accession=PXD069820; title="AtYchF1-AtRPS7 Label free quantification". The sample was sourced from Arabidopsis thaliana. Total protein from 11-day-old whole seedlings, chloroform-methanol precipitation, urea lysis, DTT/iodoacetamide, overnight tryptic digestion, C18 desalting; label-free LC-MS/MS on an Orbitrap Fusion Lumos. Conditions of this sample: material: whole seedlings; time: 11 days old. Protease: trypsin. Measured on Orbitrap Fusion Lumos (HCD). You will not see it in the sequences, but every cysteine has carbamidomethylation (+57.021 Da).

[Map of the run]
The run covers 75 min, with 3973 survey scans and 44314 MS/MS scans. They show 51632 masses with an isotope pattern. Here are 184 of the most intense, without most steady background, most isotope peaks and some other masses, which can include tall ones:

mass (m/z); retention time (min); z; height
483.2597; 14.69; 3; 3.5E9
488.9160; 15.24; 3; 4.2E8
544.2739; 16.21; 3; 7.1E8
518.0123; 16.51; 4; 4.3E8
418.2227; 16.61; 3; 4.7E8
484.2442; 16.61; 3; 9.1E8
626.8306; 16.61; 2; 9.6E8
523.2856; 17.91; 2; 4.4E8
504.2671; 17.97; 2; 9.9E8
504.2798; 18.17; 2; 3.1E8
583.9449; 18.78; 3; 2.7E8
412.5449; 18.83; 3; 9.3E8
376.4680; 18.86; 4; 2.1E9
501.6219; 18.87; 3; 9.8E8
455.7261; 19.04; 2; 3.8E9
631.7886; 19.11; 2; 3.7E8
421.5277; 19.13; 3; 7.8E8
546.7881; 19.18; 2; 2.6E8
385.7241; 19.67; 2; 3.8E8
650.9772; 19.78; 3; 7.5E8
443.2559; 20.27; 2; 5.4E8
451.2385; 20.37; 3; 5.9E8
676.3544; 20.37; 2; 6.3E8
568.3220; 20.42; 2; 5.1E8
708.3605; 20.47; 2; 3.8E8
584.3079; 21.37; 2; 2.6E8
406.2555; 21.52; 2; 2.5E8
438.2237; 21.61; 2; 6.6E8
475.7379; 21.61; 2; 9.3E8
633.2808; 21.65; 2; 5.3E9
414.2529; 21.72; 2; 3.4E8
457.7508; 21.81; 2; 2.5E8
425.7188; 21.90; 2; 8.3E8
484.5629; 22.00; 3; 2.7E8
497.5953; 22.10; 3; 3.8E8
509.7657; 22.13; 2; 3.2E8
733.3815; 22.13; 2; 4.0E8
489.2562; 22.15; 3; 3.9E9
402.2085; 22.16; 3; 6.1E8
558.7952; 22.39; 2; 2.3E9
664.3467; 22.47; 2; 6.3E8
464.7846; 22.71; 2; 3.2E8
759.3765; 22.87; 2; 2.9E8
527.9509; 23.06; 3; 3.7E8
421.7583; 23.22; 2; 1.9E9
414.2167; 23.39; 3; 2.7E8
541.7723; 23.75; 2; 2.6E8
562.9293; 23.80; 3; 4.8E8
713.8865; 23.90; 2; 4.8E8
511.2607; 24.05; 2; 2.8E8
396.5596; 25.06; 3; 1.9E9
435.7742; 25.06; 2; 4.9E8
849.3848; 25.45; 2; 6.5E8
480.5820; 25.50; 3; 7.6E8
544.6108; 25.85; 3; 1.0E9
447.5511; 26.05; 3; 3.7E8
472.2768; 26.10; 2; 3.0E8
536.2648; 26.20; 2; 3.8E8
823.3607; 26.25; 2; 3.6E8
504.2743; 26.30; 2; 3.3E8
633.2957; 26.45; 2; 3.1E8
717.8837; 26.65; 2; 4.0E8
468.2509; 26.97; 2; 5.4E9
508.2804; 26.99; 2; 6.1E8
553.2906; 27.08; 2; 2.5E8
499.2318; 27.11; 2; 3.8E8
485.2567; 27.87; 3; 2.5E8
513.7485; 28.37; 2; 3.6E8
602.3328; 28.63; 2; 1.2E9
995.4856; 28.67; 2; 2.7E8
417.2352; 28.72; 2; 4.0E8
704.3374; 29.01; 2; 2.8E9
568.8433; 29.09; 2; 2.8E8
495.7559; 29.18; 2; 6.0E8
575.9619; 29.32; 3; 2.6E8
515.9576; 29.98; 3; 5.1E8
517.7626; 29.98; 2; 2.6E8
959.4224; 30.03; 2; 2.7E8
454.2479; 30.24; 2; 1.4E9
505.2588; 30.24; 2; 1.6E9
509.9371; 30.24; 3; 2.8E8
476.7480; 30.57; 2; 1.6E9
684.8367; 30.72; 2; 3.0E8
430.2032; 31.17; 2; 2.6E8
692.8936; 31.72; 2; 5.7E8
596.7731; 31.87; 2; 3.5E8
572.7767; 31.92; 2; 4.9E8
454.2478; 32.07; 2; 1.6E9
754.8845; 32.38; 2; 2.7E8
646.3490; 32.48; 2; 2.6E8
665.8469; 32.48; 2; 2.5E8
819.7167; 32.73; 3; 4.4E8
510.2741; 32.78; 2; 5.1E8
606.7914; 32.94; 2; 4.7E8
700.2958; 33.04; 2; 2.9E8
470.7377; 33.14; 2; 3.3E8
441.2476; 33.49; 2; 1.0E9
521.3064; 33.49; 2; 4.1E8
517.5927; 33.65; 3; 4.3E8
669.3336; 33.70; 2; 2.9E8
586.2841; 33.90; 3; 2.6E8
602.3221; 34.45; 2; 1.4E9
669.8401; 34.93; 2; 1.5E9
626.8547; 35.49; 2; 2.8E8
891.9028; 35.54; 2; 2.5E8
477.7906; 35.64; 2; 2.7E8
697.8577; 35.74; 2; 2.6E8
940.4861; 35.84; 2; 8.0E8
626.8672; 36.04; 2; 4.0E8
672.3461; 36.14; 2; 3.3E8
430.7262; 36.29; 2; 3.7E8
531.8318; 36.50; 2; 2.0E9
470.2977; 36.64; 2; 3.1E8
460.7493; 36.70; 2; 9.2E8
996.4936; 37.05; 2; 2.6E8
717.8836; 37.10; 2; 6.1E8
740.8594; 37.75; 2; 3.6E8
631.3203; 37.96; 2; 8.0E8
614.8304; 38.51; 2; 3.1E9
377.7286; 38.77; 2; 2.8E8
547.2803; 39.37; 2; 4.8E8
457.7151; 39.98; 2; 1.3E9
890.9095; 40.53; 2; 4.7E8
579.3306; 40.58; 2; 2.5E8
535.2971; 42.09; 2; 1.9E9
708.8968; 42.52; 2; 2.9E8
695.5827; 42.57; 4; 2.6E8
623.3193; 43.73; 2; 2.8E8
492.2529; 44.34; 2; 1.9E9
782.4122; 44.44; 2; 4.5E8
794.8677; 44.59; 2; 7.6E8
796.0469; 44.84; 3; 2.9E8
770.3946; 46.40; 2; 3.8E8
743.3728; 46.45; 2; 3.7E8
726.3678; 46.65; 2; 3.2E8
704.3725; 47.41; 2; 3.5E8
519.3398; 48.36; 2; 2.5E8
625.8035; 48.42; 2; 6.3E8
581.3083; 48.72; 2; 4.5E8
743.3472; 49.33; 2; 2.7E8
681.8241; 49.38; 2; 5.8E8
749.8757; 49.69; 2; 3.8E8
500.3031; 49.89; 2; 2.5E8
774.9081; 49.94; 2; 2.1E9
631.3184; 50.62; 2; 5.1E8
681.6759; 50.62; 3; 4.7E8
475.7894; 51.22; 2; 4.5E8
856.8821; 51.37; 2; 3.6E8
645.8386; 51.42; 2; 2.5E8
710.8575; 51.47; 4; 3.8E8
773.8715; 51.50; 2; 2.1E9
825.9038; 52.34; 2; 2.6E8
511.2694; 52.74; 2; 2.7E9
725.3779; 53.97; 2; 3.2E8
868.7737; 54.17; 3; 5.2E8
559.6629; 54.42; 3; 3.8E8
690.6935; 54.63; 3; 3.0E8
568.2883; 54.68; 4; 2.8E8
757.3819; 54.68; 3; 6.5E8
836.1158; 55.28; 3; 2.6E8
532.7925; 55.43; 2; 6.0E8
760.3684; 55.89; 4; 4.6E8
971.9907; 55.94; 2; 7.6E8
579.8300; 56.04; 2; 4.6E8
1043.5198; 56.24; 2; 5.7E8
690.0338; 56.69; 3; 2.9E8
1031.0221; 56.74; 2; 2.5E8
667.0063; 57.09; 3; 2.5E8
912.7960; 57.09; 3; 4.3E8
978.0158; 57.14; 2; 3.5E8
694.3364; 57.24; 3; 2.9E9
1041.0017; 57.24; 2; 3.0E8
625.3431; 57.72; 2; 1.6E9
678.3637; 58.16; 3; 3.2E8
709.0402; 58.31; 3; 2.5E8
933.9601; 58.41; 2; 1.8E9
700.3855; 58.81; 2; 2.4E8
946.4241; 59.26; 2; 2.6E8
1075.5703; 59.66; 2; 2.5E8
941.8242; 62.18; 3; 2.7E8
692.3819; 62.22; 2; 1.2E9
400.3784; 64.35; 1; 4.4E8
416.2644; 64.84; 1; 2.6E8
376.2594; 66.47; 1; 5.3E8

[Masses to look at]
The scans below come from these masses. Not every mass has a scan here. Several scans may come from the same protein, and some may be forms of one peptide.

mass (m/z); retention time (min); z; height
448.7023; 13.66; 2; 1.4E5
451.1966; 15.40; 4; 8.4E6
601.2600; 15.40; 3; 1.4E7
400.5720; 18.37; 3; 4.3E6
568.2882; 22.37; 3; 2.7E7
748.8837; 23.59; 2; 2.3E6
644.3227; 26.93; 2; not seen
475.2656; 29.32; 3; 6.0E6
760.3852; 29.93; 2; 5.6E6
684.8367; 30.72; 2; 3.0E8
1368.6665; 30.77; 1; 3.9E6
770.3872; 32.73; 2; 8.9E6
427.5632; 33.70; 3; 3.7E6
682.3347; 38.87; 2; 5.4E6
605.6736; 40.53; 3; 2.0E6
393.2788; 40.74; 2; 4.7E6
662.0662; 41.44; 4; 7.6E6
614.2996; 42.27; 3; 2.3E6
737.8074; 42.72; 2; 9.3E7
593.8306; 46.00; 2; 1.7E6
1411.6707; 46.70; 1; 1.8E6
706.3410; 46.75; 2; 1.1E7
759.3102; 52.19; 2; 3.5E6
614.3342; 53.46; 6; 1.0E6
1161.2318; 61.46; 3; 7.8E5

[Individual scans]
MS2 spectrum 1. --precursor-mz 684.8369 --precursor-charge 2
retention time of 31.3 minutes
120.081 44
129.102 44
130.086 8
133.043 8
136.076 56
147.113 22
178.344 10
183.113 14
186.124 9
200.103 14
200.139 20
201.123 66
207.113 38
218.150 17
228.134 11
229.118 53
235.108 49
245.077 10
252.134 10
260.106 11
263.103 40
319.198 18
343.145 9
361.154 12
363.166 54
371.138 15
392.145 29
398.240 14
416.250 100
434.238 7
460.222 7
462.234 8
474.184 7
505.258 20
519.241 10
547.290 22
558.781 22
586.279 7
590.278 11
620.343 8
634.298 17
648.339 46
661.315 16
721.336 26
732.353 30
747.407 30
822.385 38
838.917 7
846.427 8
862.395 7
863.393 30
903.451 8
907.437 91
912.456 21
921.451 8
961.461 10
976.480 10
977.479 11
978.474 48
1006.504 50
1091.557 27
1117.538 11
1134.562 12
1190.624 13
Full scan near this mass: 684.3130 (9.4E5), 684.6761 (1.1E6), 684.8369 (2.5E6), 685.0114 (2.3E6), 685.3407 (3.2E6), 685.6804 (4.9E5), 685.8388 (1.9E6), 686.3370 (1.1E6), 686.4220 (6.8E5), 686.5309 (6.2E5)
ID: YAQVCVTMPTAK
Certainty: very strong
From: Photosystem II 5 kDa protein, chloroplastic (PSBT, Q39195)
Assignments:
  147.113 y1
  218.150 y2
  319.198 y3
  416.250 y4
  547.290 y5
  648.339 y6
  747.407 y7
  907.437 y8
  1006.504 y9
  1134.562 y10
  235.108 b2
  363.166 b3
  462.234 b4
  721.336 b6
  822.385 b7
  129.102 y1-H2O
  130.086 y1-NH3
  200.139 y2-H2O
  201.123 y2-NH3
  398.240 y4-H2O
  1117.538 y10-NH3
  558.781 y10-H2O++
  207.113 a2
  434.238 a4
  200.103 internal AQ
  228.134 internal QV
  260.106 internal VC
  343.145 internal CVT-H2O
  361.154 internal CVT
  460.222 internal VCVT
  133.043 immonium C(cam)
  136.076 immonium Y
Probably co-isolated: VEFDEGGKVIGVTSEGETAK, charge 3, m/z 684.68; its peaks: b2 229.118, y5 505.258, b8 862.395, y9 921.451, b9 961.461, y10 978.474, y11 1091.557, y12 1190.624

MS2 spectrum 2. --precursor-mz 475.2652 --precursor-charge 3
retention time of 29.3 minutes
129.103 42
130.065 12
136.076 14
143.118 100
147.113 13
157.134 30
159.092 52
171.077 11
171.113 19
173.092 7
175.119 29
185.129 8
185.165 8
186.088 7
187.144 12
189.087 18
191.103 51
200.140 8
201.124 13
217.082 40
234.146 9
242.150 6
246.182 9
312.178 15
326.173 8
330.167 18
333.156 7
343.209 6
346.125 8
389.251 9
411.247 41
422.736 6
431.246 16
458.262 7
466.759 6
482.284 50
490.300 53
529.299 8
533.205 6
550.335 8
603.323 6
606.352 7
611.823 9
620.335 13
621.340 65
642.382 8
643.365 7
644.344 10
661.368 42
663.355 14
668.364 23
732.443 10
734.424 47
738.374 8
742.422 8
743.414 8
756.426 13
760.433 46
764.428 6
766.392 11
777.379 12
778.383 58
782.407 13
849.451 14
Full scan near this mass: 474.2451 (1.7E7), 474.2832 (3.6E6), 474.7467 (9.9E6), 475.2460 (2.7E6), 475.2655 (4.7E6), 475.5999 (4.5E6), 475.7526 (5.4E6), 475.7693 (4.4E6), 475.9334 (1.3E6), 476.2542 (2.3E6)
ID: ALKDTLNWAVHR
Certainty: very strong
From: NADH dehydrogenase [ubiquinone] 1 beta subcomplex subunit 9 (CIB22, Q945M1)
Assignments:
  175.119 y1
  312.178 y2
  411.247 y3
  482.284 y4
  668.364 y5
  782.407 y6
  620.335 y10++
  185.129 b2
  529.299 b5
  642.382 b6
  756.426 b7
  326.173 y5-NH3++
  611.823 y10-NH3++
  157.134 a2
  458.262 internal LKDT
  159.092 immonium W
Probably co-isolated: TDLMTITR, charge 2, m/z 475.75; its peaks: b2 217.082, b3 330.167, y3 389.251, y4 490.300, y5 621.340, y6 734.424, y7 849.451

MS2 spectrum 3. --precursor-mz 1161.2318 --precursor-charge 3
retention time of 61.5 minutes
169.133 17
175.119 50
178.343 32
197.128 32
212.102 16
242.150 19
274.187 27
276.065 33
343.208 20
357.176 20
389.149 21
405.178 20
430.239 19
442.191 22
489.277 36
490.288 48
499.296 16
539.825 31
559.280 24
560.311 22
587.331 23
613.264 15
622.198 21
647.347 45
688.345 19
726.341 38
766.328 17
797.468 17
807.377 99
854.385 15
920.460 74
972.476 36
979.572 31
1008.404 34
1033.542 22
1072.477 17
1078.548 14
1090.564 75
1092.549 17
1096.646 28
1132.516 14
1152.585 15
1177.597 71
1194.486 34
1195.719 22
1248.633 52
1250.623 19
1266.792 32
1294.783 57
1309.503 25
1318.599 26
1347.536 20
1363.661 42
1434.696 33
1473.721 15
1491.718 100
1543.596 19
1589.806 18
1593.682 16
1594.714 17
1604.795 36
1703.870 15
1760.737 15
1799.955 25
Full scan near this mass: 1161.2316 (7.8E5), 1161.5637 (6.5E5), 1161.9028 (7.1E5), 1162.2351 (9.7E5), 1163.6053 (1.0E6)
ID: YRPAVPILSVVVPVMTTDSFDWSCSDESPAR
Certainty: strong
From: Pyruvate kinase (MAH20.13, Q9FNN1)
Assignments:
  175.119 y1
  343.208 y3
  430.239 y4
  559.280 y5
  1008.404 y9
  1194.486 y10
  1309.503 y11
  1543.596 y13
  587.331 b5
  797.468 b7
  499.296 b9++
  1096.646 b10
  1195.719 b11
  1294.783 b12
  979.572 b9-H2O
  490.288 b9-H2O++
  539.825 b10-H2O++
  1266.792 a12
Probably co-isolated: FVPSQEGNICSVCDLAVIGADASGLLCSASQVR, charge 3, m/z 1160.89; its peaks: y2 274.187, y4 489.277, y5 560.311, y6 647.347, y7 807.377, y8 920.460, b9 972.476, y9 1033.542, y10 1090.564, y11 1177.597, y12 1248.633, b12 1318.599, y13 1363.661, y14 1434.696, y15 1491.718, y16 1604.795, y17 1703.870

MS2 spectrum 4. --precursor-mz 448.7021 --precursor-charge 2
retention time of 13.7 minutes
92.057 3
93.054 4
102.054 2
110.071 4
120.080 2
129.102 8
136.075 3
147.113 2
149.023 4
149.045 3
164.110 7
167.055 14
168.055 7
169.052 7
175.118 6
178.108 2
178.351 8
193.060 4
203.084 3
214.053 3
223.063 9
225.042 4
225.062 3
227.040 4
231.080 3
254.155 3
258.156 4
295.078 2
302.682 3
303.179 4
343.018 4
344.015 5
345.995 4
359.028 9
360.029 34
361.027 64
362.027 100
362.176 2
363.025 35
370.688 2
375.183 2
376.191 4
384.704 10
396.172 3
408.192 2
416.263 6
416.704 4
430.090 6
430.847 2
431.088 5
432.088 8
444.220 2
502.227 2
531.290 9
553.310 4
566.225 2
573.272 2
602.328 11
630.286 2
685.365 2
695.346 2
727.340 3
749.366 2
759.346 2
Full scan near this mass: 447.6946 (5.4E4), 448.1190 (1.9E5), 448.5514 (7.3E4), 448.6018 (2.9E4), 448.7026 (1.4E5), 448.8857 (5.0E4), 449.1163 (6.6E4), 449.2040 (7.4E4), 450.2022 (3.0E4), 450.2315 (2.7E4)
ID: M(ox)M(ox)ADIQR
Certainty: strong
From: Eukaryotic initiation factor 4A-3 (TIF4A-3, Q9CAI7)
Assignments:
  175.118 y1
  303.179 y2
  416.263 y3
  531.290 y4
  602.328 y5
  749.366 y6
  375.183 y6++
  295.078 b2
  685.365 y6-CH4SO
  231.080 b2-CH4SO
  416.704 parent-CH4SO++

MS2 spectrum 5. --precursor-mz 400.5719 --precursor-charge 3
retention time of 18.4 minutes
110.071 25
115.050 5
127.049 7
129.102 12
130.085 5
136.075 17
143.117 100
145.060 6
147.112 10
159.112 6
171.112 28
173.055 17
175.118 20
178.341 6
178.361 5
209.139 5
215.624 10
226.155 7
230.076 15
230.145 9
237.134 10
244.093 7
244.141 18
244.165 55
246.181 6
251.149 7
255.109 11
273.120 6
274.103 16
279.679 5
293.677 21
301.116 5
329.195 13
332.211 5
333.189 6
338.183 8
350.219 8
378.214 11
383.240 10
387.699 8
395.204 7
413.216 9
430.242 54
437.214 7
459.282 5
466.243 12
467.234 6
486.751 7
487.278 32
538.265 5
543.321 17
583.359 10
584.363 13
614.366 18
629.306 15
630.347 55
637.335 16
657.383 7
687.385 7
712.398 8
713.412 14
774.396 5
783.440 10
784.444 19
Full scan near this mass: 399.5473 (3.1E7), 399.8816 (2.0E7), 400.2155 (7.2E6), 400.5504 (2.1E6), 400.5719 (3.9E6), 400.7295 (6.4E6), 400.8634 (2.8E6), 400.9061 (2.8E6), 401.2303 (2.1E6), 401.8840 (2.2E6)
ID: HLVHVAIPASR
Certainty: very strong
From: Photosystem I P700 chlorophyll a apoprotein A2 (psaB, P56767)
Assignments:
  175.118 y1
  333.189 y3
  430.242 y4
  215.624 y4++
  543.321 y5
  614.366 y6
  251.149 b2
  350.219 b3
  487.278 b4
  244.141 b4++
  293.677 b5++
  657.383 b6
  329.195 b6++
  413.216 y4-NH3
  332.211 b3-H2O
  459.282 a4
  110.071 immonium H

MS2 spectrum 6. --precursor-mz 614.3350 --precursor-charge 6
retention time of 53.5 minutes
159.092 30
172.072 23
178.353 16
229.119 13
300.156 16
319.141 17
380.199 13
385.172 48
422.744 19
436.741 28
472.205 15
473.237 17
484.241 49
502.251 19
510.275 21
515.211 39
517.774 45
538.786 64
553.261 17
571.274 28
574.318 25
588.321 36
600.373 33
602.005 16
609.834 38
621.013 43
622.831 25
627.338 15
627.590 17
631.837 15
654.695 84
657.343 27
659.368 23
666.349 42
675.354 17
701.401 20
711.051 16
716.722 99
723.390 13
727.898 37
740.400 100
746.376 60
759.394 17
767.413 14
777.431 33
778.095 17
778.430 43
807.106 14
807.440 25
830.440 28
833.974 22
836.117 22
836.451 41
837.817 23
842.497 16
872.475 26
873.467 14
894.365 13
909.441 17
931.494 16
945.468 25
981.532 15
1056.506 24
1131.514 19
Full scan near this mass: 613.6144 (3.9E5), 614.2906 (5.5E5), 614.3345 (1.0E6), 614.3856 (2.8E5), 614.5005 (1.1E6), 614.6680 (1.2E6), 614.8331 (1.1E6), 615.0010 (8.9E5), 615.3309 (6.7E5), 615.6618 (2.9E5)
ID: LNHHLSGLFGVSSLAWTGHLVHVAIPASRGEYVR
Certainty: very strong
From: Photosystem I P700 chlorophyll a apoprotein A2 (psaB, P56767)
Assignments:
  517.774 y9++
  574.318 y10++
  609.834 y11++
  659.368 y12++
  727.898 y13++
  777.431 y14++
  833.974 y15++
  602.005 y16+++
  621.013 y17+++
  981.532 y18++
  654.695 y18+++
  716.722 y19+++
  740.400 y20+++
  778.095 y21+++
  807.106 y22+++
  836.117 y23+++
  502.251 b4
  759.394 b7
  380.199 b7++
  872.475 b8
  436.741 b8++
  510.275 b9++
  538.786 b10++
  588.321 b11++
  631.837 b12++
  675.354 b13++
  767.413 b15++
  484.241 b4-H2O
  622.831 b12-H2O++
  666.349 b13-H2O++
  159.092 immonium W
  778.430 y21+++ M+1
  807.440 y22+++ M+1
  836.451 y23+++ M+1

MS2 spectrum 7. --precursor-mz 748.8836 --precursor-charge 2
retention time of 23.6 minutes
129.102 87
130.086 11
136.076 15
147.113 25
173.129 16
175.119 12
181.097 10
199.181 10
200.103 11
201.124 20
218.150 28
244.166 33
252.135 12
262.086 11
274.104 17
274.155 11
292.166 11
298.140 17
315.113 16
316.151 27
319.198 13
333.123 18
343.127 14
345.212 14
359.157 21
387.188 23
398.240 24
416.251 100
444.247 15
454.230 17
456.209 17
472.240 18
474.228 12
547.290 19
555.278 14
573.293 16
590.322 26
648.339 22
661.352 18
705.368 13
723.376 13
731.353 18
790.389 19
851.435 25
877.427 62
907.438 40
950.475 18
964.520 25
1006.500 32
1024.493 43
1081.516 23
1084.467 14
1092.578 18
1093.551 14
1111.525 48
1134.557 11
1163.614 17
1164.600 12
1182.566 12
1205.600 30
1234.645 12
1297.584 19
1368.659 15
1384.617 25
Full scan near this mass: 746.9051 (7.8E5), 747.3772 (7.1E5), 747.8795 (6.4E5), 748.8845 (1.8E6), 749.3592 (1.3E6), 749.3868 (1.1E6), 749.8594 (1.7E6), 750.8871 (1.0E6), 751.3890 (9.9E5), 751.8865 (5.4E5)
Relative to scan 1, this peptide measures about 128.09 Da heavier. Shared peaks include scan 1's y2, y3, y4, y5, y6, y8, y9 and y10. Moved by the same mass: that scan's b4 to 590.322 (b5 here), b7 to 950.475 (b8 here).
ID: KYAQVCVTMPTAK
Certainty: very strong
From: Photosystem II 5 kDa protein, chloroplastic (PSBT, Q39195)
Assignments:
  147.113 y1
  218.150 y2
  319.198 y3
  416.251 y4
  547.290 y5
  648.339 y6
  907.438 y8
  1006.500 y9
  1134.557 y10
  1205.600 y11
  1368.659 y12
  292.166 b2
  590.322 b5
  950.475 b8
  1081.516 b9
  129.102 y1-H2O
  130.086 y1-NH3
  201.124 y2-NH3
  398.240 y4-H2O
  274.155 b2-H2O
  136.076 immonium Y
Probably co-isolated: CTAAQLQTVQGYR, charge 2, m/z 748.37; its peaks: y1 175.119, b2 262.086, b3 333.123, y6 723.376, y7 851.435, y8 964.520, y9 1092.578, y10 1163.614

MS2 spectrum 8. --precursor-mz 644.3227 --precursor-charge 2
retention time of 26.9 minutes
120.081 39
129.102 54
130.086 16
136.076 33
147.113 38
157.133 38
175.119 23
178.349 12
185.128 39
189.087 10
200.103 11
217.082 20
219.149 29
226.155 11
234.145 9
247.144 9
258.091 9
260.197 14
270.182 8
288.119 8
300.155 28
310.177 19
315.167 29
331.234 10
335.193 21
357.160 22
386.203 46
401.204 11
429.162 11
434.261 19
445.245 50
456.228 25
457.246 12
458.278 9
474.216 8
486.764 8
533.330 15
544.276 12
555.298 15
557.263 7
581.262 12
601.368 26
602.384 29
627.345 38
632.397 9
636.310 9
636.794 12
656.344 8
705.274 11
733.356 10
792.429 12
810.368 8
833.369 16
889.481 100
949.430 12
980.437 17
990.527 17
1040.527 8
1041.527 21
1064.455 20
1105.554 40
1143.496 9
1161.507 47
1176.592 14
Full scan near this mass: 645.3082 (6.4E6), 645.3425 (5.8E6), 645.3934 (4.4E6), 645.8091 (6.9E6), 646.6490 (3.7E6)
ID: no peptide assigned

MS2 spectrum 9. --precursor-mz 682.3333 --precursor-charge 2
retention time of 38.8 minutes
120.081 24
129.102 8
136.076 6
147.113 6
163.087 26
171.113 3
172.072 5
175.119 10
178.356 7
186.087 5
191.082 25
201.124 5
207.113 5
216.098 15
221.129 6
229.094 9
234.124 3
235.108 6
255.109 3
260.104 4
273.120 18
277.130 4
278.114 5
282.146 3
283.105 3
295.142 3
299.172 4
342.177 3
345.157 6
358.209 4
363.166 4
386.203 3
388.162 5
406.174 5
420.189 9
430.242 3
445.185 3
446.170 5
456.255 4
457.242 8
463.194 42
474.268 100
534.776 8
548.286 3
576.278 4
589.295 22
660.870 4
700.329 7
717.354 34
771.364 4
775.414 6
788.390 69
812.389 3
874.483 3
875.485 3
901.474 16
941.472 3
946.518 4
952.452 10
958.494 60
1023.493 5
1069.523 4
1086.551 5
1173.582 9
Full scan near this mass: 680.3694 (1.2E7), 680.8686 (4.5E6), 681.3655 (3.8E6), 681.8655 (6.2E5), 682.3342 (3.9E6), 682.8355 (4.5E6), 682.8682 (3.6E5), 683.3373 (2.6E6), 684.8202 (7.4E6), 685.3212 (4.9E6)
ID: (carb)-FSQGLAQDPTTR
Certainty: strong
From: Photosystem I P700 chlorophyll a apoprotein A2 (psaB, P56767)
Assignments:
  175.119 y1
  474.268 y4
  589.295 y5
  717.354 y6
  788.390 y7
  901.474 y8
  958.494 y9
  1086.551 y10
  1173.582 y11
  191.082 b1
  278.114 b2
  406.174 b3
  463.194 b4
  576.278 b5
  456.255 y4-H2O
  457.242 y4-NH3
  700.329 y6-NH3
  771.364 y7-NH3
  941.472 y9-NH3
  1069.523 y10-NH3
  534.776 y10-H2O++
  260.104 b2-H2O
  388.162 b3-H2O
  445.185 b4-H2O
  446.170 b4-NH3
  163.087 a1
  548.286 a5
  171.113 internal GL
  186.087 internal QG
  216.098 internal SQ
  255.109 internal SQG-H2O
  273.120 internal SQG
  299.172 internal QGL
  386.203 internal SQGL
  120.081 immonium F

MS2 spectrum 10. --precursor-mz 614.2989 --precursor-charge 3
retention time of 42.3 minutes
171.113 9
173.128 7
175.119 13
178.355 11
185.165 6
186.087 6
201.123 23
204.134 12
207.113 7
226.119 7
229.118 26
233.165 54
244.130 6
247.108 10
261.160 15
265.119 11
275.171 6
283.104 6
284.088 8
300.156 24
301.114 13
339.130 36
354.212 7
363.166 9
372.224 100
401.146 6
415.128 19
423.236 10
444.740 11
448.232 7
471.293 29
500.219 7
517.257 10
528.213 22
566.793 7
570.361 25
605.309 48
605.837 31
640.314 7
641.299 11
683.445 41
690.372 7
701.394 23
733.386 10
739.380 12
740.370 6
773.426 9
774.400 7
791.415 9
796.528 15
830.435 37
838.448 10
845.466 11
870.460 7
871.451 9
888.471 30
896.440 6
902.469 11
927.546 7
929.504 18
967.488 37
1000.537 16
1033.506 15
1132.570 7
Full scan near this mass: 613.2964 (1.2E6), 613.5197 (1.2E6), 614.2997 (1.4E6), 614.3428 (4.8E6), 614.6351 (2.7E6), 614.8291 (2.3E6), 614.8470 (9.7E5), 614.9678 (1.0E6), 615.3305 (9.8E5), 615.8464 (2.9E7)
ID: YAQVCVTMPTAK(carb)ICR
Certainty: weak
From: Photosystem II 5 kDa protein, chloroplastic (PSBT, Q39195), if the peptide is right
Assignments:
  175.119 y1
  448.232 y3
  690.372 y5
  791.415 y6
  888.471 y7
  444.740 y7++
  363.166 b3
  870.460 y7-H2O
  871.451 y7-NH3
  207.113 a2

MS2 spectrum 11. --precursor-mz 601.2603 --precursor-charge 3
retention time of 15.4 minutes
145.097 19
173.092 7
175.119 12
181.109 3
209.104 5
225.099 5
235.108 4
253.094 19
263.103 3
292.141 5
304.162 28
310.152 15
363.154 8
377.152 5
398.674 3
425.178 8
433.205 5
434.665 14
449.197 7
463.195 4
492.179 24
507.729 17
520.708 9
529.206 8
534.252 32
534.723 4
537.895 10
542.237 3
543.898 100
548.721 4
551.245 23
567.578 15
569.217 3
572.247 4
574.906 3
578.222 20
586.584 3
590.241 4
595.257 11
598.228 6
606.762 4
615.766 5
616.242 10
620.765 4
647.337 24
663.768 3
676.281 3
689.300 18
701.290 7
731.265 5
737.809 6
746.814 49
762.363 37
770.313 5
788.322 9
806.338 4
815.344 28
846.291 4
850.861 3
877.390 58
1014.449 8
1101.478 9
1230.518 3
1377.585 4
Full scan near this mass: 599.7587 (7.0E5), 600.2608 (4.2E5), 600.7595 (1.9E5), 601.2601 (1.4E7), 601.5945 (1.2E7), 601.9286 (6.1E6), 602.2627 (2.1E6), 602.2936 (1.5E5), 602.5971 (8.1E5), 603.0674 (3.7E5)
ID: TAHDFESHDDITEER
Certainty: very strong
From: Photosystem I P700 chlorophyll a apoprotein A2 (psaB, P56767)
Assignments:
  175.119 y1
  304.162 y2
  433.205 y3
  534.252 y4
  647.337 y5
  762.363 y6
  877.390 y7
  1014.449 y8
  507.729 y8++
  1101.478 y9
  551.245 y9++
  1230.518 y10
  615.766 y10++
  1377.585 y11
  689.300 y11++
  746.814 y12++
  815.344 y13++
  543.898 y13+++
  850.861 y14++
  567.578 y14+++
  173.092 b2
  310.152 b3
  425.178 b4
  572.247 b5
  701.290 b6
  788.322 b7
  463.195 b8++
  520.708 b9++
  578.222 b10++
  542.237 y9-H2O++
  606.762 y10-H2O++
  737.809 y12-H2O++
  806.338 y13-H2O++
  292.141 b3-H2O
  770.313 b7-H2O
  569.217 b10-H2O++
  676.281 b12-H2O++
  145.097 a2
  595.257 parent-H2O+++
  181.109 internal AH-CO
  209.104 internal AH
  225.099 internal SH
  235.108 internal DF-CO
  253.094 internal HD
  263.103 internal DF
  529.206 internal HDFE

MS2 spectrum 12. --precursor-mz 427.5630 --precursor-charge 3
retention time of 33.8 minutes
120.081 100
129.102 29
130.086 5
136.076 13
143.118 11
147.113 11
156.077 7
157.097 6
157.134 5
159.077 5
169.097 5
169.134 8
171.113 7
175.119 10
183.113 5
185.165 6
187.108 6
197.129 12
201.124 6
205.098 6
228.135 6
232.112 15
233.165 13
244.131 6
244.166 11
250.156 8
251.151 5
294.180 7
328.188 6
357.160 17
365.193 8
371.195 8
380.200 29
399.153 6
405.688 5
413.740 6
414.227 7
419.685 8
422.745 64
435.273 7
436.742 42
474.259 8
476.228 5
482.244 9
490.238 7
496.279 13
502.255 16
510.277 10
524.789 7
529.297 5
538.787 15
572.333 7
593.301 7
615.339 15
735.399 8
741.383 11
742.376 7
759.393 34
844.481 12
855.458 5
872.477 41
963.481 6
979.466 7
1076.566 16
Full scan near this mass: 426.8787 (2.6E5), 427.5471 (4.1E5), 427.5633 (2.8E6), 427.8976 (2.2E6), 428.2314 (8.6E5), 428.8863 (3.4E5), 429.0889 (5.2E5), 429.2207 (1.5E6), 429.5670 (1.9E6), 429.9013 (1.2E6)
Against scan 6, the neutral mass is about 2400.30 Da lighter. Shared peaks include that scan's b4, b7, b7++, b8, b8++, b9++ and b10++.
ID: LNHHLSGLFGVS
Certainty: very strong
From: Photosystem I P700 chlorophyll a apoprotein A2 (psaB, P56767)
Assignments:
  228.135 b2
  365.193 b3
  502.255 b4
  615.339 b5
  759.393 b7
  380.200 b7++
  872.477 b8
  436.742 b8++
  510.277 b9++
  1076.566 b10
  538.787 b10++
  187.108 y2-H2O
  244.131 y3-H2O
  741.383 b7-H2O
  371.195 b7-H2O++
  855.458 b8-NH3
  474.259 a4
  844.481 a8
  129.102 internal GV-CO
  143.118 internal GL-CO
  157.097 internal GV
  171.113 internal GL
  183.113 internal LS-H2O
  201.124 internal LS
  205.098 internal FG
  251.151 internal HL
  120.081 immonium F

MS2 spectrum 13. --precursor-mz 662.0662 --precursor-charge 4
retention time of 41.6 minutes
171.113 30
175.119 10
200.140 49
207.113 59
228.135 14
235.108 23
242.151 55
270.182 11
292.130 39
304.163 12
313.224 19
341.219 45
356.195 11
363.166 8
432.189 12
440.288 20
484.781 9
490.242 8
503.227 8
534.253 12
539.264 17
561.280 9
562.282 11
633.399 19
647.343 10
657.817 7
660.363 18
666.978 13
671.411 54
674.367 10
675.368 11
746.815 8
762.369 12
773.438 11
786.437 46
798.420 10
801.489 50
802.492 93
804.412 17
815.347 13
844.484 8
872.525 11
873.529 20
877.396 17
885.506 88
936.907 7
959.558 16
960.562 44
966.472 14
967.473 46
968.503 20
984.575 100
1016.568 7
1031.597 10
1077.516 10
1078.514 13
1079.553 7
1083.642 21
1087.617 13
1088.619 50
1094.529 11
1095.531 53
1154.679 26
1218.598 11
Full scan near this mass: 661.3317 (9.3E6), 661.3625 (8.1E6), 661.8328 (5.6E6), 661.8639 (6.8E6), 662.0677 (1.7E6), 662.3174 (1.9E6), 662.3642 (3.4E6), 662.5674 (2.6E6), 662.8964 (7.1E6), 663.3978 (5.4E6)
Against scan 11, this peptide measures about 843.48 Da heavier. Shared peaks include scan 11's y1, y2, y4, y5, y6, y7, y12++ and y13++. Shifted by that mass: scan 11's b2 to 1016.568 (b9 here).
ID: RIWFGIATAHDFESHDDITEER
Certainty: strong
From: Photosystem I P700 chlorophyll a apoprotein A2 (psaB, P56767)
Assignments:
  175.119 y1
  304.163 y2
  534.253 y4
  647.343 y5
  762.369 y6
  877.396 y7
  746.815 y12++
  815.347 y13++
  936.907 y16++
  660.363 b5
  844.484 b7
  1016.568 b9
  666.978 b17+++
  657.817 parent-NH3++++
Probably co-isolated: NIQYELAWER, charge 2, m/z 661.33; its peaks: b2 228.135, b3 356.195, y3 490.242, y4 561.280, y5 674.367, y7 966.472, y8 1094.529

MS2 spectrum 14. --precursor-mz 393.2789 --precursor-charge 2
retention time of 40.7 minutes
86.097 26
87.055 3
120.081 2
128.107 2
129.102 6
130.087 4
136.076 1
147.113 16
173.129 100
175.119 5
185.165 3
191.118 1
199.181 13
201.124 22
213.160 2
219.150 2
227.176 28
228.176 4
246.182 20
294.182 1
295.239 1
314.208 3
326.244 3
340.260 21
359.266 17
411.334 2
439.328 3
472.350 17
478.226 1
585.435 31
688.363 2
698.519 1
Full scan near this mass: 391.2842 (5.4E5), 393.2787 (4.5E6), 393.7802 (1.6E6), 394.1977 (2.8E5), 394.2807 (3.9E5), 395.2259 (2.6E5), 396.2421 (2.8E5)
ID: SLIILVK
Certainty: very strong
From: 6-phosphogluconate dehydrogenase, decarboxylating 1, chloroplastic (PGD1, Q9SH69)
Assignments:
  147.113 y1
  246.182 y2
  359.266 y3
  472.350 y4
  585.435 y5
  698.519 y6
  201.124 b2
  314.208 b3
  129.102 y1-H2O
  130.087 y1-NH3
  173.129 a2
  185.165 internal LV-CO
  199.181 internal LI-CO
  213.160 internal LV
  227.176 internal LI
  326.244 internal ILV
  340.260 internal LII
  439.328 internal IILV
  86.097 immonium L/I

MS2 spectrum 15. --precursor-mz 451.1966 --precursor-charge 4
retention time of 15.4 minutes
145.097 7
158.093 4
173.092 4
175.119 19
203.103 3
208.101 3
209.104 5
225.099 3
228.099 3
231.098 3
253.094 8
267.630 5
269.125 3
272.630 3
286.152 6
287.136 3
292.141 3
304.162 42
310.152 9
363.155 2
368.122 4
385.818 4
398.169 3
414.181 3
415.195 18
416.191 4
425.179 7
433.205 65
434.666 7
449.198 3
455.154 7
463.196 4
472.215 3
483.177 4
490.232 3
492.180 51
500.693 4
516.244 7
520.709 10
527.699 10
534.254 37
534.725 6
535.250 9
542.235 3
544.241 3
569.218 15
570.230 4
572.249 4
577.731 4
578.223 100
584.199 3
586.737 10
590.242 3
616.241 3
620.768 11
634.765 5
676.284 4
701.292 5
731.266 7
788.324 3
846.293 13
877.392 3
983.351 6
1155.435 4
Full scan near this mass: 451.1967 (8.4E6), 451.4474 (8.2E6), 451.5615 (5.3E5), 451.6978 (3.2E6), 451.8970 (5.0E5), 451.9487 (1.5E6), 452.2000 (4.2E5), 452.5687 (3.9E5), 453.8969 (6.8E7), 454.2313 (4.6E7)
Same neutral mass as scan 11, in a different charge state and at about the same time. The peaks in common include scan 11's b8++, b9++, b10++, y1, y2, y3, y4 and y7.
ID: TAHDFESHDDITEER
Certainty: very strong
From: Photosystem I P700 chlorophyll a apoprotein A2 (psaB, P56767)
Assignments:
  175.119 y1
  304.162 y2
  433.205 y3
  534.254 y4
  267.630 y4++
  877.392 y7
  173.092 b2
  310.152 b3
  425.179 b4
  572.249 b5
  701.292 b6
  788.324 b7
  463.196 b8++
  520.709 b9++
  1155.435 b10
  578.223 b10++
  385.818 b10+++
  634.765 b11++
  158.093 y1-NH3
  286.152 y2-H2O
  287.136 y2-NH3
  415.195 y3-H2O
  208.101 y3-H2O++
  516.244 y4-H2O
  292.141 b3-H2O
  569.218 b10-H2O++
  676.284 b12-H2O++
  145.097 a2
  203.103 internal TE-CO
  209.104 internal AH
  225.099 internal SH
  231.098 internal TE
  253.094 internal HD
  368.122 internal HDD
  455.154 internal SHDD

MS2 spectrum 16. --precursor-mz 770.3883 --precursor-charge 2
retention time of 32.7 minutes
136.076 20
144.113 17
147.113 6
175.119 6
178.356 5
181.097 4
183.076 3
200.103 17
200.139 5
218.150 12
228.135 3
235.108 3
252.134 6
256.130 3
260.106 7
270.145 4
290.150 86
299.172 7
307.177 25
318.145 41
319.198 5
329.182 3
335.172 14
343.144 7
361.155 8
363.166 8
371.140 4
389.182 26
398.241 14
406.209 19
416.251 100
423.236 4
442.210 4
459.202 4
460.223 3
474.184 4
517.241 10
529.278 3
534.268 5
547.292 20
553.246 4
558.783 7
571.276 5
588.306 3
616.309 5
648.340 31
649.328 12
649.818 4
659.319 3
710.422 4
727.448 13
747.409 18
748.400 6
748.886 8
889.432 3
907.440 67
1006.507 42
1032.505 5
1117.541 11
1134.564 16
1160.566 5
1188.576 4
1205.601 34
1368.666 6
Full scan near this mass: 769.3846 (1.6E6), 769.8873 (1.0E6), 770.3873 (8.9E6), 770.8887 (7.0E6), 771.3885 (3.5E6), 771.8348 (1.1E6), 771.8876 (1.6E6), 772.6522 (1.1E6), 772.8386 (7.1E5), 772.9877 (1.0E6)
Relative to scan 7, the neutral mass is about 43.01 Da heavier. Shared peaks include scan 7's y4, y5, y6, y8, y9, y10, y11 and y12. Shifted by that mass: that scan's b2 to 335.172.
ID: K(carb)YAQVCVTMPTAK
Certainty: moderate
Not ruled out: (carb)-KYAQVCVTMPTAK - very weak
From: Photosystem II 5 kDa protein, chloroplastic (PSBT, Q39195)
Assignments (top candidate):
  147.113 y1
  218.150 y2
  319.198 y3
  416.251 y4
  547.292 y5
  648.340 y6
  747.409 y7
  907.440 y8
  1006.507 y9
  1134.564 y10
  1205.601 y11
  1368.666 y12
  335.172 b2
  406.209 b3
  534.268 b4
  200.139 y2-H2O
  398.241 y4-H2O
  529.278 y5-H2O
  889.432 y8-H2O
  1117.541 y10-NH3
  558.783 y10-H2O++
  1188.576 y11-NH3
  318.145 b2-NH3
  389.182 b3-NH3
  517.241 b4-NH3
  616.309 b5-NH3
  144.113 a1
  307.177 a2
  200.103 internal AQ
  228.135 internal QV
  235.108 internal YA
  252.134 internal PTA-H2O
  260.106 internal VC
  270.145 internal PTA
  299.172 internal AQV
  343.144 internal CVT-H2O
  361.155 internal CVT
  363.166 internal YAQ
  459.202 internal AQVC
  460.223 internal VCVT
  136.076 immonium Y

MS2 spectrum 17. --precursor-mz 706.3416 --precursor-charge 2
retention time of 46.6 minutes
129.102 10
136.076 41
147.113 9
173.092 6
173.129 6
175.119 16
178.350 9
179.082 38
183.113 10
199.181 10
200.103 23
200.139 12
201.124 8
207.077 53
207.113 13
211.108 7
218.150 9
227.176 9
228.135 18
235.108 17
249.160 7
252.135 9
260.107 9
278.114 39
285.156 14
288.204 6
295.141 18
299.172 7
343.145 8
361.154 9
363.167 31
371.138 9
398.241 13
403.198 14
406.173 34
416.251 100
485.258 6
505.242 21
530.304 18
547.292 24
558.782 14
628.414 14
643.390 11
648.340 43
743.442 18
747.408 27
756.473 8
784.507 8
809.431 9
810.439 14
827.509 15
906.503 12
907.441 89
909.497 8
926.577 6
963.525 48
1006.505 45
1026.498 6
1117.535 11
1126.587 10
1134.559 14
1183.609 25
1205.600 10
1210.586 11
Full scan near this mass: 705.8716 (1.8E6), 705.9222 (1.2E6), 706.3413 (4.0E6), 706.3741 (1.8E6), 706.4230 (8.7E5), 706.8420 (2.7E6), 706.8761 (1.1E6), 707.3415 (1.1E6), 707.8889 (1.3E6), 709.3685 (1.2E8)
Compared with scan 1, this peptide measures about 43.01 Da heavier. Recurring here: scan 1's y2, y4, y5, y6, y7, y8, y9 and y10. Shifted by that mass: that scan's b2 to 278.114, b3 to 406.173, b4 to 505.242.
ID: (carb)-YAQVCVTMPTAK
Certainty: strong
From: Photosystem II 5 kDa protein, chloroplastic (PSBT, Q39195)
Assignments:
  147.113 y1
  218.150 y2
  416.251 y4
  547.292 y5
  648.340 y6
  747.408 y7
  907.441 y8
  1006.505 y9
  1134.559 y10
  1205.600 y11
  207.077 b1
  278.114 b2
  406.173 b3
  505.242 b4
  129.102 y1-H2O
  200.139 y2-H2O
  201.124 y2-NH3
  398.241 y4-H2O
  1117.535 y10-NH3
  558.782 y10-H2O++
  260.107 b2-H2O
  179.082 a1
  173.092 internal TA
  200.103 internal AQ
  228.135 internal QV
  299.172 internal AQV
  343.145 internal CVT-H2O
  361.154 internal CVT
  136.076 immonium Y

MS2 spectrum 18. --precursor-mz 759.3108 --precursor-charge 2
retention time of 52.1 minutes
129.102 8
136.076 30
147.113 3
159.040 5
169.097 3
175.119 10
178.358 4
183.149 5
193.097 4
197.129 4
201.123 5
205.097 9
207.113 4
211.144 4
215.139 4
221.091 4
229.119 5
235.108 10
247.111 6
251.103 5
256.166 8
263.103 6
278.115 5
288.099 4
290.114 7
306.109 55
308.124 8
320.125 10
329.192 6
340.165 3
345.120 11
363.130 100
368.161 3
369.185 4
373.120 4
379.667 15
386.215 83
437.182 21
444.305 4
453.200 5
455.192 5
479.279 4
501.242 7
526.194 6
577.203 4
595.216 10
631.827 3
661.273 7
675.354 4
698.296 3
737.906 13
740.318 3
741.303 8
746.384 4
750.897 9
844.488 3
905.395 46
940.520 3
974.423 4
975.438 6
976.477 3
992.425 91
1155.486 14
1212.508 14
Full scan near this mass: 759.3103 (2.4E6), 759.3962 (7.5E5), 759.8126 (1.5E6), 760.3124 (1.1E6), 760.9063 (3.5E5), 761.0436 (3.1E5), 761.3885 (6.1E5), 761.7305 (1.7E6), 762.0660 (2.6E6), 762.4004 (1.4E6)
ID: (carb)-DFGYSFPCDGPGR
Certainty: strong
From: Photosystem I P700 chlorophyll a apoprotein A2 (psaB, P56767)
Assignments:
  175.119 y1
  329.192 y3
  386.215 y4
  501.242 y5
  661.273 y6
  379.667 y7++
  905.395 y8
  453.200 y8++
  992.425 y9
  1155.486 y10
  1212.508 y11
  159.040 b1
  306.109 b2
  363.130 b3
  526.194 b4
  369.185 y4-NH3
  740.318 y7-H2O
  741.303 y7-NH3
  974.423 y9-H2O
  288.099 b2-H2O
  345.120 b3-H2O
  595.216 b5-H2O
  278.115 a2
  193.097 internal GY-CO
  205.097 internal FG
  207.113 internal SF-CO
  221.091 internal GY
  235.108 internal SF
  251.103 internal YS
  290.114 internal GYS-H2O
  308.124 internal GYS
  368.161 internal FGY
  373.120 internal PCD
  455.192 internal FGYS
  136.076 immonium Y

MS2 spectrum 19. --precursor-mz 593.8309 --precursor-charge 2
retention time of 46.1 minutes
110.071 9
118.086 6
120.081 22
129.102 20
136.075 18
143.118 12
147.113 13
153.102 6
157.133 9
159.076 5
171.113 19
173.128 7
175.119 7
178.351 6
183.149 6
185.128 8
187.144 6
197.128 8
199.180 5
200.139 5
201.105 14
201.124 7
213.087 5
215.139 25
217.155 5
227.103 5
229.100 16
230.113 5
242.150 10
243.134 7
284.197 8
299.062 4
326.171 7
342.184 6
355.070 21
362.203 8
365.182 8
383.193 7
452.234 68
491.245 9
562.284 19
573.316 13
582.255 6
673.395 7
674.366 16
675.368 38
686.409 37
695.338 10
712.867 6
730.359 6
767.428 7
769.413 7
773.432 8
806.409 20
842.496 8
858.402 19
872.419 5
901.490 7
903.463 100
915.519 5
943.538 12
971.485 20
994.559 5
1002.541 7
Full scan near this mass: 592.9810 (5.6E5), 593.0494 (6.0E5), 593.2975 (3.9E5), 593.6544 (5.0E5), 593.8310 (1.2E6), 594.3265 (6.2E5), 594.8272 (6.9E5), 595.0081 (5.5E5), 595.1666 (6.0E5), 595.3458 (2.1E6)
ID: GLIPMLAEGSAK
Certainty: very strong
From: Pyruvate kinase (MAH20.13, Q9FNN1)
Assignments:
  147.113 y1
  362.203 y4
  491.245 y5
  562.284 y6
  675.368 y7
  806.409 y8
  903.463 y9
  452.234 y9++
  171.113 b2
  284.197 b3
  129.102 y1-H2O
  200.139 y2-H2O
  201.124 y2-NH3
  153.102 b2-H2O
  143.118 a2
  342.184 internal IPM

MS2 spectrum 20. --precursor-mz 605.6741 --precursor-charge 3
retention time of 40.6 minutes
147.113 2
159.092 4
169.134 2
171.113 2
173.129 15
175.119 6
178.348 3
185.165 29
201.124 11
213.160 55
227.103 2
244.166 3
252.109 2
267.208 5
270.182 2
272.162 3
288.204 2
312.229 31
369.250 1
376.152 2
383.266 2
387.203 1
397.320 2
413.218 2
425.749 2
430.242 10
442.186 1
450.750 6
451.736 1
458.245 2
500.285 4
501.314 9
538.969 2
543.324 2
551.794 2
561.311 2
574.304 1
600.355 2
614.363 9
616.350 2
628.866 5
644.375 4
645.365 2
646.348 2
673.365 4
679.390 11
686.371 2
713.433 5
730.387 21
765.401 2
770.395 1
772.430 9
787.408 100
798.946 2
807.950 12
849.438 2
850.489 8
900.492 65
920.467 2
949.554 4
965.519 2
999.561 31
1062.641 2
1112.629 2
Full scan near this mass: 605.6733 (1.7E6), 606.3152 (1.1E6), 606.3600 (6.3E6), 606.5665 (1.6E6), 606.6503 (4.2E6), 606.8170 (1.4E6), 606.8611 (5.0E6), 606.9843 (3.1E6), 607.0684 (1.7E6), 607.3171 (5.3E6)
Relative to scan 5, the neutral mass is about 615.31 Da heavier. Recurring here: that scan's y1, y4, y5 and y6. Shifted by that mass, divided by the ion's charge: that scan's b3 to 965.519 (b9 here), b4++ to 551.794 (b10++ here).
ID: SLAWTGHLVHVAIPASR
Certainty: very strong
From: Photosystem I P700 chlorophyll a apoprotein A2 (psaB, P56767)
Assignments:
  175.119 y1
  430.242 y4
  543.324 y5
  614.363 y6
  713.433 y7
  850.489 y8
  425.749 y8++
  949.554 y9
  1062.641 y10
  600.355 y11++
  628.866 y12++
  679.390 y13++
  772.430 y14++
  807.950 y15++
  538.969 y15+++
  201.124 b2
  272.162 b3
  458.245 b4
  965.519 b9
  551.794 b10++
  413.218 y4-NH3
  798.946 y15-H2O++
  173.129 a2
  244.166 a3
  159.092 immonium W

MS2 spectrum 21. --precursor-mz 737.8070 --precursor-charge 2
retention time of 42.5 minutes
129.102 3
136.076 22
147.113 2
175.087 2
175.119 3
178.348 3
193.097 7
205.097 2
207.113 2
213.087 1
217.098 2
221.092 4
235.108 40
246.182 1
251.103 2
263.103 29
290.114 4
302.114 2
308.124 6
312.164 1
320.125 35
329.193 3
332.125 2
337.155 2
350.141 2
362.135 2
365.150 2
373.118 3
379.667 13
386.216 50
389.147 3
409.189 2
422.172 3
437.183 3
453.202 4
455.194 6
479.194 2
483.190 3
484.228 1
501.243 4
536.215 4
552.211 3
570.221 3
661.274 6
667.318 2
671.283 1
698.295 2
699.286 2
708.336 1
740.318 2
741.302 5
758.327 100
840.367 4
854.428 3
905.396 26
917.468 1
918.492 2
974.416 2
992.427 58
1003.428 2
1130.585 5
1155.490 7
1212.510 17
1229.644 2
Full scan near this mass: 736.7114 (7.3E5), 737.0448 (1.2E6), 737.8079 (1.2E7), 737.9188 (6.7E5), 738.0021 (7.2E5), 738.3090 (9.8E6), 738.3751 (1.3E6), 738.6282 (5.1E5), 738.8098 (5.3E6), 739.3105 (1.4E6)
Relative to scan 18, the neutral mass is about 43.01 Da lighter. The peaks in common include that scan's y5, y6, y7++, y8, y8++, y9, y10 and y11. Moved by the same mass: that scan's b2 to 263.103, b3 to 320.125, b4 to 483.190.
ID: DFGYSFPCDGPGR
Certainty: very strong
From: Photosystem I P700 chlorophyll a apoprotein A2 (psaB, P56767)
Assignments:
  175.119 y1
  329.193 y3
  386.216 y4
  501.243 y5
  661.274 y6
  758.327 y7
  379.667 y7++
  905.396 y8
  453.202 y8++
  992.427 y9
  1155.490 y10
  1212.510 y11
  263.103 b2
  320.125 b3
  483.190 b4
  570.221 b5
  312.164 y3-NH3
  740.318 y7-H2O
  741.302 y7-NH3
  974.416 y9-H2O
  671.283 y12-H2O++
  302.114 b3-H2O
  552.211 b5-H2O
  235.108 a2
  455.194 a4
  193.097 internal GY-CO
  205.097 internal FG
  221.092 internal GY
  251.103 internal YS
  290.114 internal GYS-H2O
  308.124 internal GYS
  373.118 internal PCD
  136.076 immonium Y

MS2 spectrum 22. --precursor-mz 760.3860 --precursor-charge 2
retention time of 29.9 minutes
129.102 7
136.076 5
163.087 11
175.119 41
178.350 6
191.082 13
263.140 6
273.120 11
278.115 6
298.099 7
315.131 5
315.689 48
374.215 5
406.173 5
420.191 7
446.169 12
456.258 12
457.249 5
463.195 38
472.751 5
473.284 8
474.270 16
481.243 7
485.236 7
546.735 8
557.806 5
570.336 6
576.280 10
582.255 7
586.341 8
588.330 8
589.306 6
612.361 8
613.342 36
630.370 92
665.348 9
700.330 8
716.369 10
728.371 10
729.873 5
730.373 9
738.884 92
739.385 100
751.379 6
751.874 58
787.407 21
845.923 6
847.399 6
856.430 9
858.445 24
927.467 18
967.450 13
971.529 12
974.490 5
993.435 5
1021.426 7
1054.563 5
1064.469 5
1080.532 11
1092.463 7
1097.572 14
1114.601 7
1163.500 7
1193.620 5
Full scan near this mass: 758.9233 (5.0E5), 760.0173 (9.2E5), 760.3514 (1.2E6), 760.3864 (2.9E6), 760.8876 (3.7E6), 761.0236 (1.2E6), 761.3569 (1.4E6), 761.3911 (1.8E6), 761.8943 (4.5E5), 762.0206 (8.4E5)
Compared with scan 9, the neutral mass is about 156.11 Da heavier. Shared peaks include scan 9's b1, b2, b3, b4, b5 and y1. Moved by the same mass: that scan's y4 to 630.370 (y5 here), y9 to 1114.601 (y10 here).
ID: (carb)-FSQGLAQDPTTRR
Certainty: strong
From: Photosystem I P700 chlorophyll a apoprotein A2 (psaB, P56767)
Assignments:
  175.119 y1
  630.370 y5
  472.751 y8++
  1114.601 y10
  557.806 y10++
  665.348 y12++
  191.082 b1
  278.115 b2
  406.173 b3
  463.195 b4
  576.280 b5
  612.361 y5-H2O
  613.342 y5-NH3
  728.371 y6-NH3
  856.430 y7-NH3
  927.467 y8-NH3
  1097.572 y10-NH3
  446.169 b4-NH3
  163.087 a1
  751.379 parent-H2O++
  751.874 parent-NH3++
  273.120 internal SQG
  315.131 internal AQD
  456.258 internal PTTR

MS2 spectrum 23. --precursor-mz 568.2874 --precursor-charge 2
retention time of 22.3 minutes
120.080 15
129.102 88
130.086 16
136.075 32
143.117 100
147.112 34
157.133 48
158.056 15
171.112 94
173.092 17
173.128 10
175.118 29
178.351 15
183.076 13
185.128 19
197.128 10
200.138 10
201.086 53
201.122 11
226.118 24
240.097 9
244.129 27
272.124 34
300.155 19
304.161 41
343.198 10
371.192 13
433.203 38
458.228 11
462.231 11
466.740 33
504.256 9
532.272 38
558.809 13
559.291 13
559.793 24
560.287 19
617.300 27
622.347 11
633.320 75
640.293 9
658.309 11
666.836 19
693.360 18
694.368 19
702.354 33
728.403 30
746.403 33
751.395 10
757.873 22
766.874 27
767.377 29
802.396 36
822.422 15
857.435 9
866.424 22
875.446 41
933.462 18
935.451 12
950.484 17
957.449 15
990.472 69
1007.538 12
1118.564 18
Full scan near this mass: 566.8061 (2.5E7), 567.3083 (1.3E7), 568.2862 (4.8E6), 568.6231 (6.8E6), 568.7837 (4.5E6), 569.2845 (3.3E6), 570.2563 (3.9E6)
ID: no confident match

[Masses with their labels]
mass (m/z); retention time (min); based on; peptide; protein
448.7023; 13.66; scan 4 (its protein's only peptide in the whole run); M(ox)M(ox)ADIQR; TIF4A-3 (rests on one peptide)
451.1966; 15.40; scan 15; TAHDFESHDDITEER; psaB
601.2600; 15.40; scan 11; TAHDFESHDDITEER; psaB
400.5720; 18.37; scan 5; HLVHVAIPASR; psaB
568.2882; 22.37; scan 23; not assigned; -
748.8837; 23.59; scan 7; KYAQVCVTMPTAK; PSBT
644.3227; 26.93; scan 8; not assigned; -
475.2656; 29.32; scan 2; ALKDTLNWAVHR; CIB22
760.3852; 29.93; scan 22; (carb)-FSQGLAQDPTTRR; psaB
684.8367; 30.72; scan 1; YAQVCVTMPTAK; PSBT
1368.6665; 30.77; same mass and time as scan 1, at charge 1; YAQVCVTMPTAK; PSBT
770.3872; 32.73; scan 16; K(carb)YAQVCVTMPTAK (site uncertain); PSBT
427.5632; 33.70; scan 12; LNHHLSGLFGVS; psaB
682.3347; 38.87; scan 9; (carb)-FSQGLAQDPTTR; psaB
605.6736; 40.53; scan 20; SLAWTGHLVHVAIPASR; psaB
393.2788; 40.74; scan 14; SLIILVK; PGD1
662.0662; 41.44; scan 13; RIWFGIATAHDFESHDDITEER; psaB
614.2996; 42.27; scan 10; YAQVCVTMPTAK(carb)ICR (only a guess); PSBT, if the peptide is right
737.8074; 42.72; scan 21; DFGYSFPCDGPGR; psaB
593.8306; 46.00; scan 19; GLIPMLAEGSAK; MAH20.13
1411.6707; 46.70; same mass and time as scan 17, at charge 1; (carb)-YAQVCVTMPTAK; PSBT
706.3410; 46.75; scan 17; (carb)-YAQVCVTMPTAK; PSBT
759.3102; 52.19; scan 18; (carb)-DFGYSFPCDGPGR; psaB
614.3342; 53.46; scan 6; LNHHLSGLFGVSSLAWTGHLVHVAIPASRGEYVR; psaB
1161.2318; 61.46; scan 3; YRPAVPILSVVVPVMTTDSFDWSCSDESPAR; MAH20.13

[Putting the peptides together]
- Scans 1, 7, 16 and 17: 2 peptides of Photosystem II 5 kDa protein, chloroplastic (PSBT, Q39195). These scans cover residues 87-99 of its 103 residues. Scan 10 may belong here too.
- Scans 3 and 19: 2 peptides of Pyruvate kinase (MAH20.13, Q9FNN1). These scans cover residues 414-444 and 451-462 of its 510 residues.
- Scans 5, 6, 9, 11, 12, 13, 15, 18, 20, 21 and 22: 9 peptides of Photosystem I P700 chlorophyll a apoprotein A2 (psaB, P56767). These scans cover residues 8-41, 175-208 and 552-564 of its 734 residues.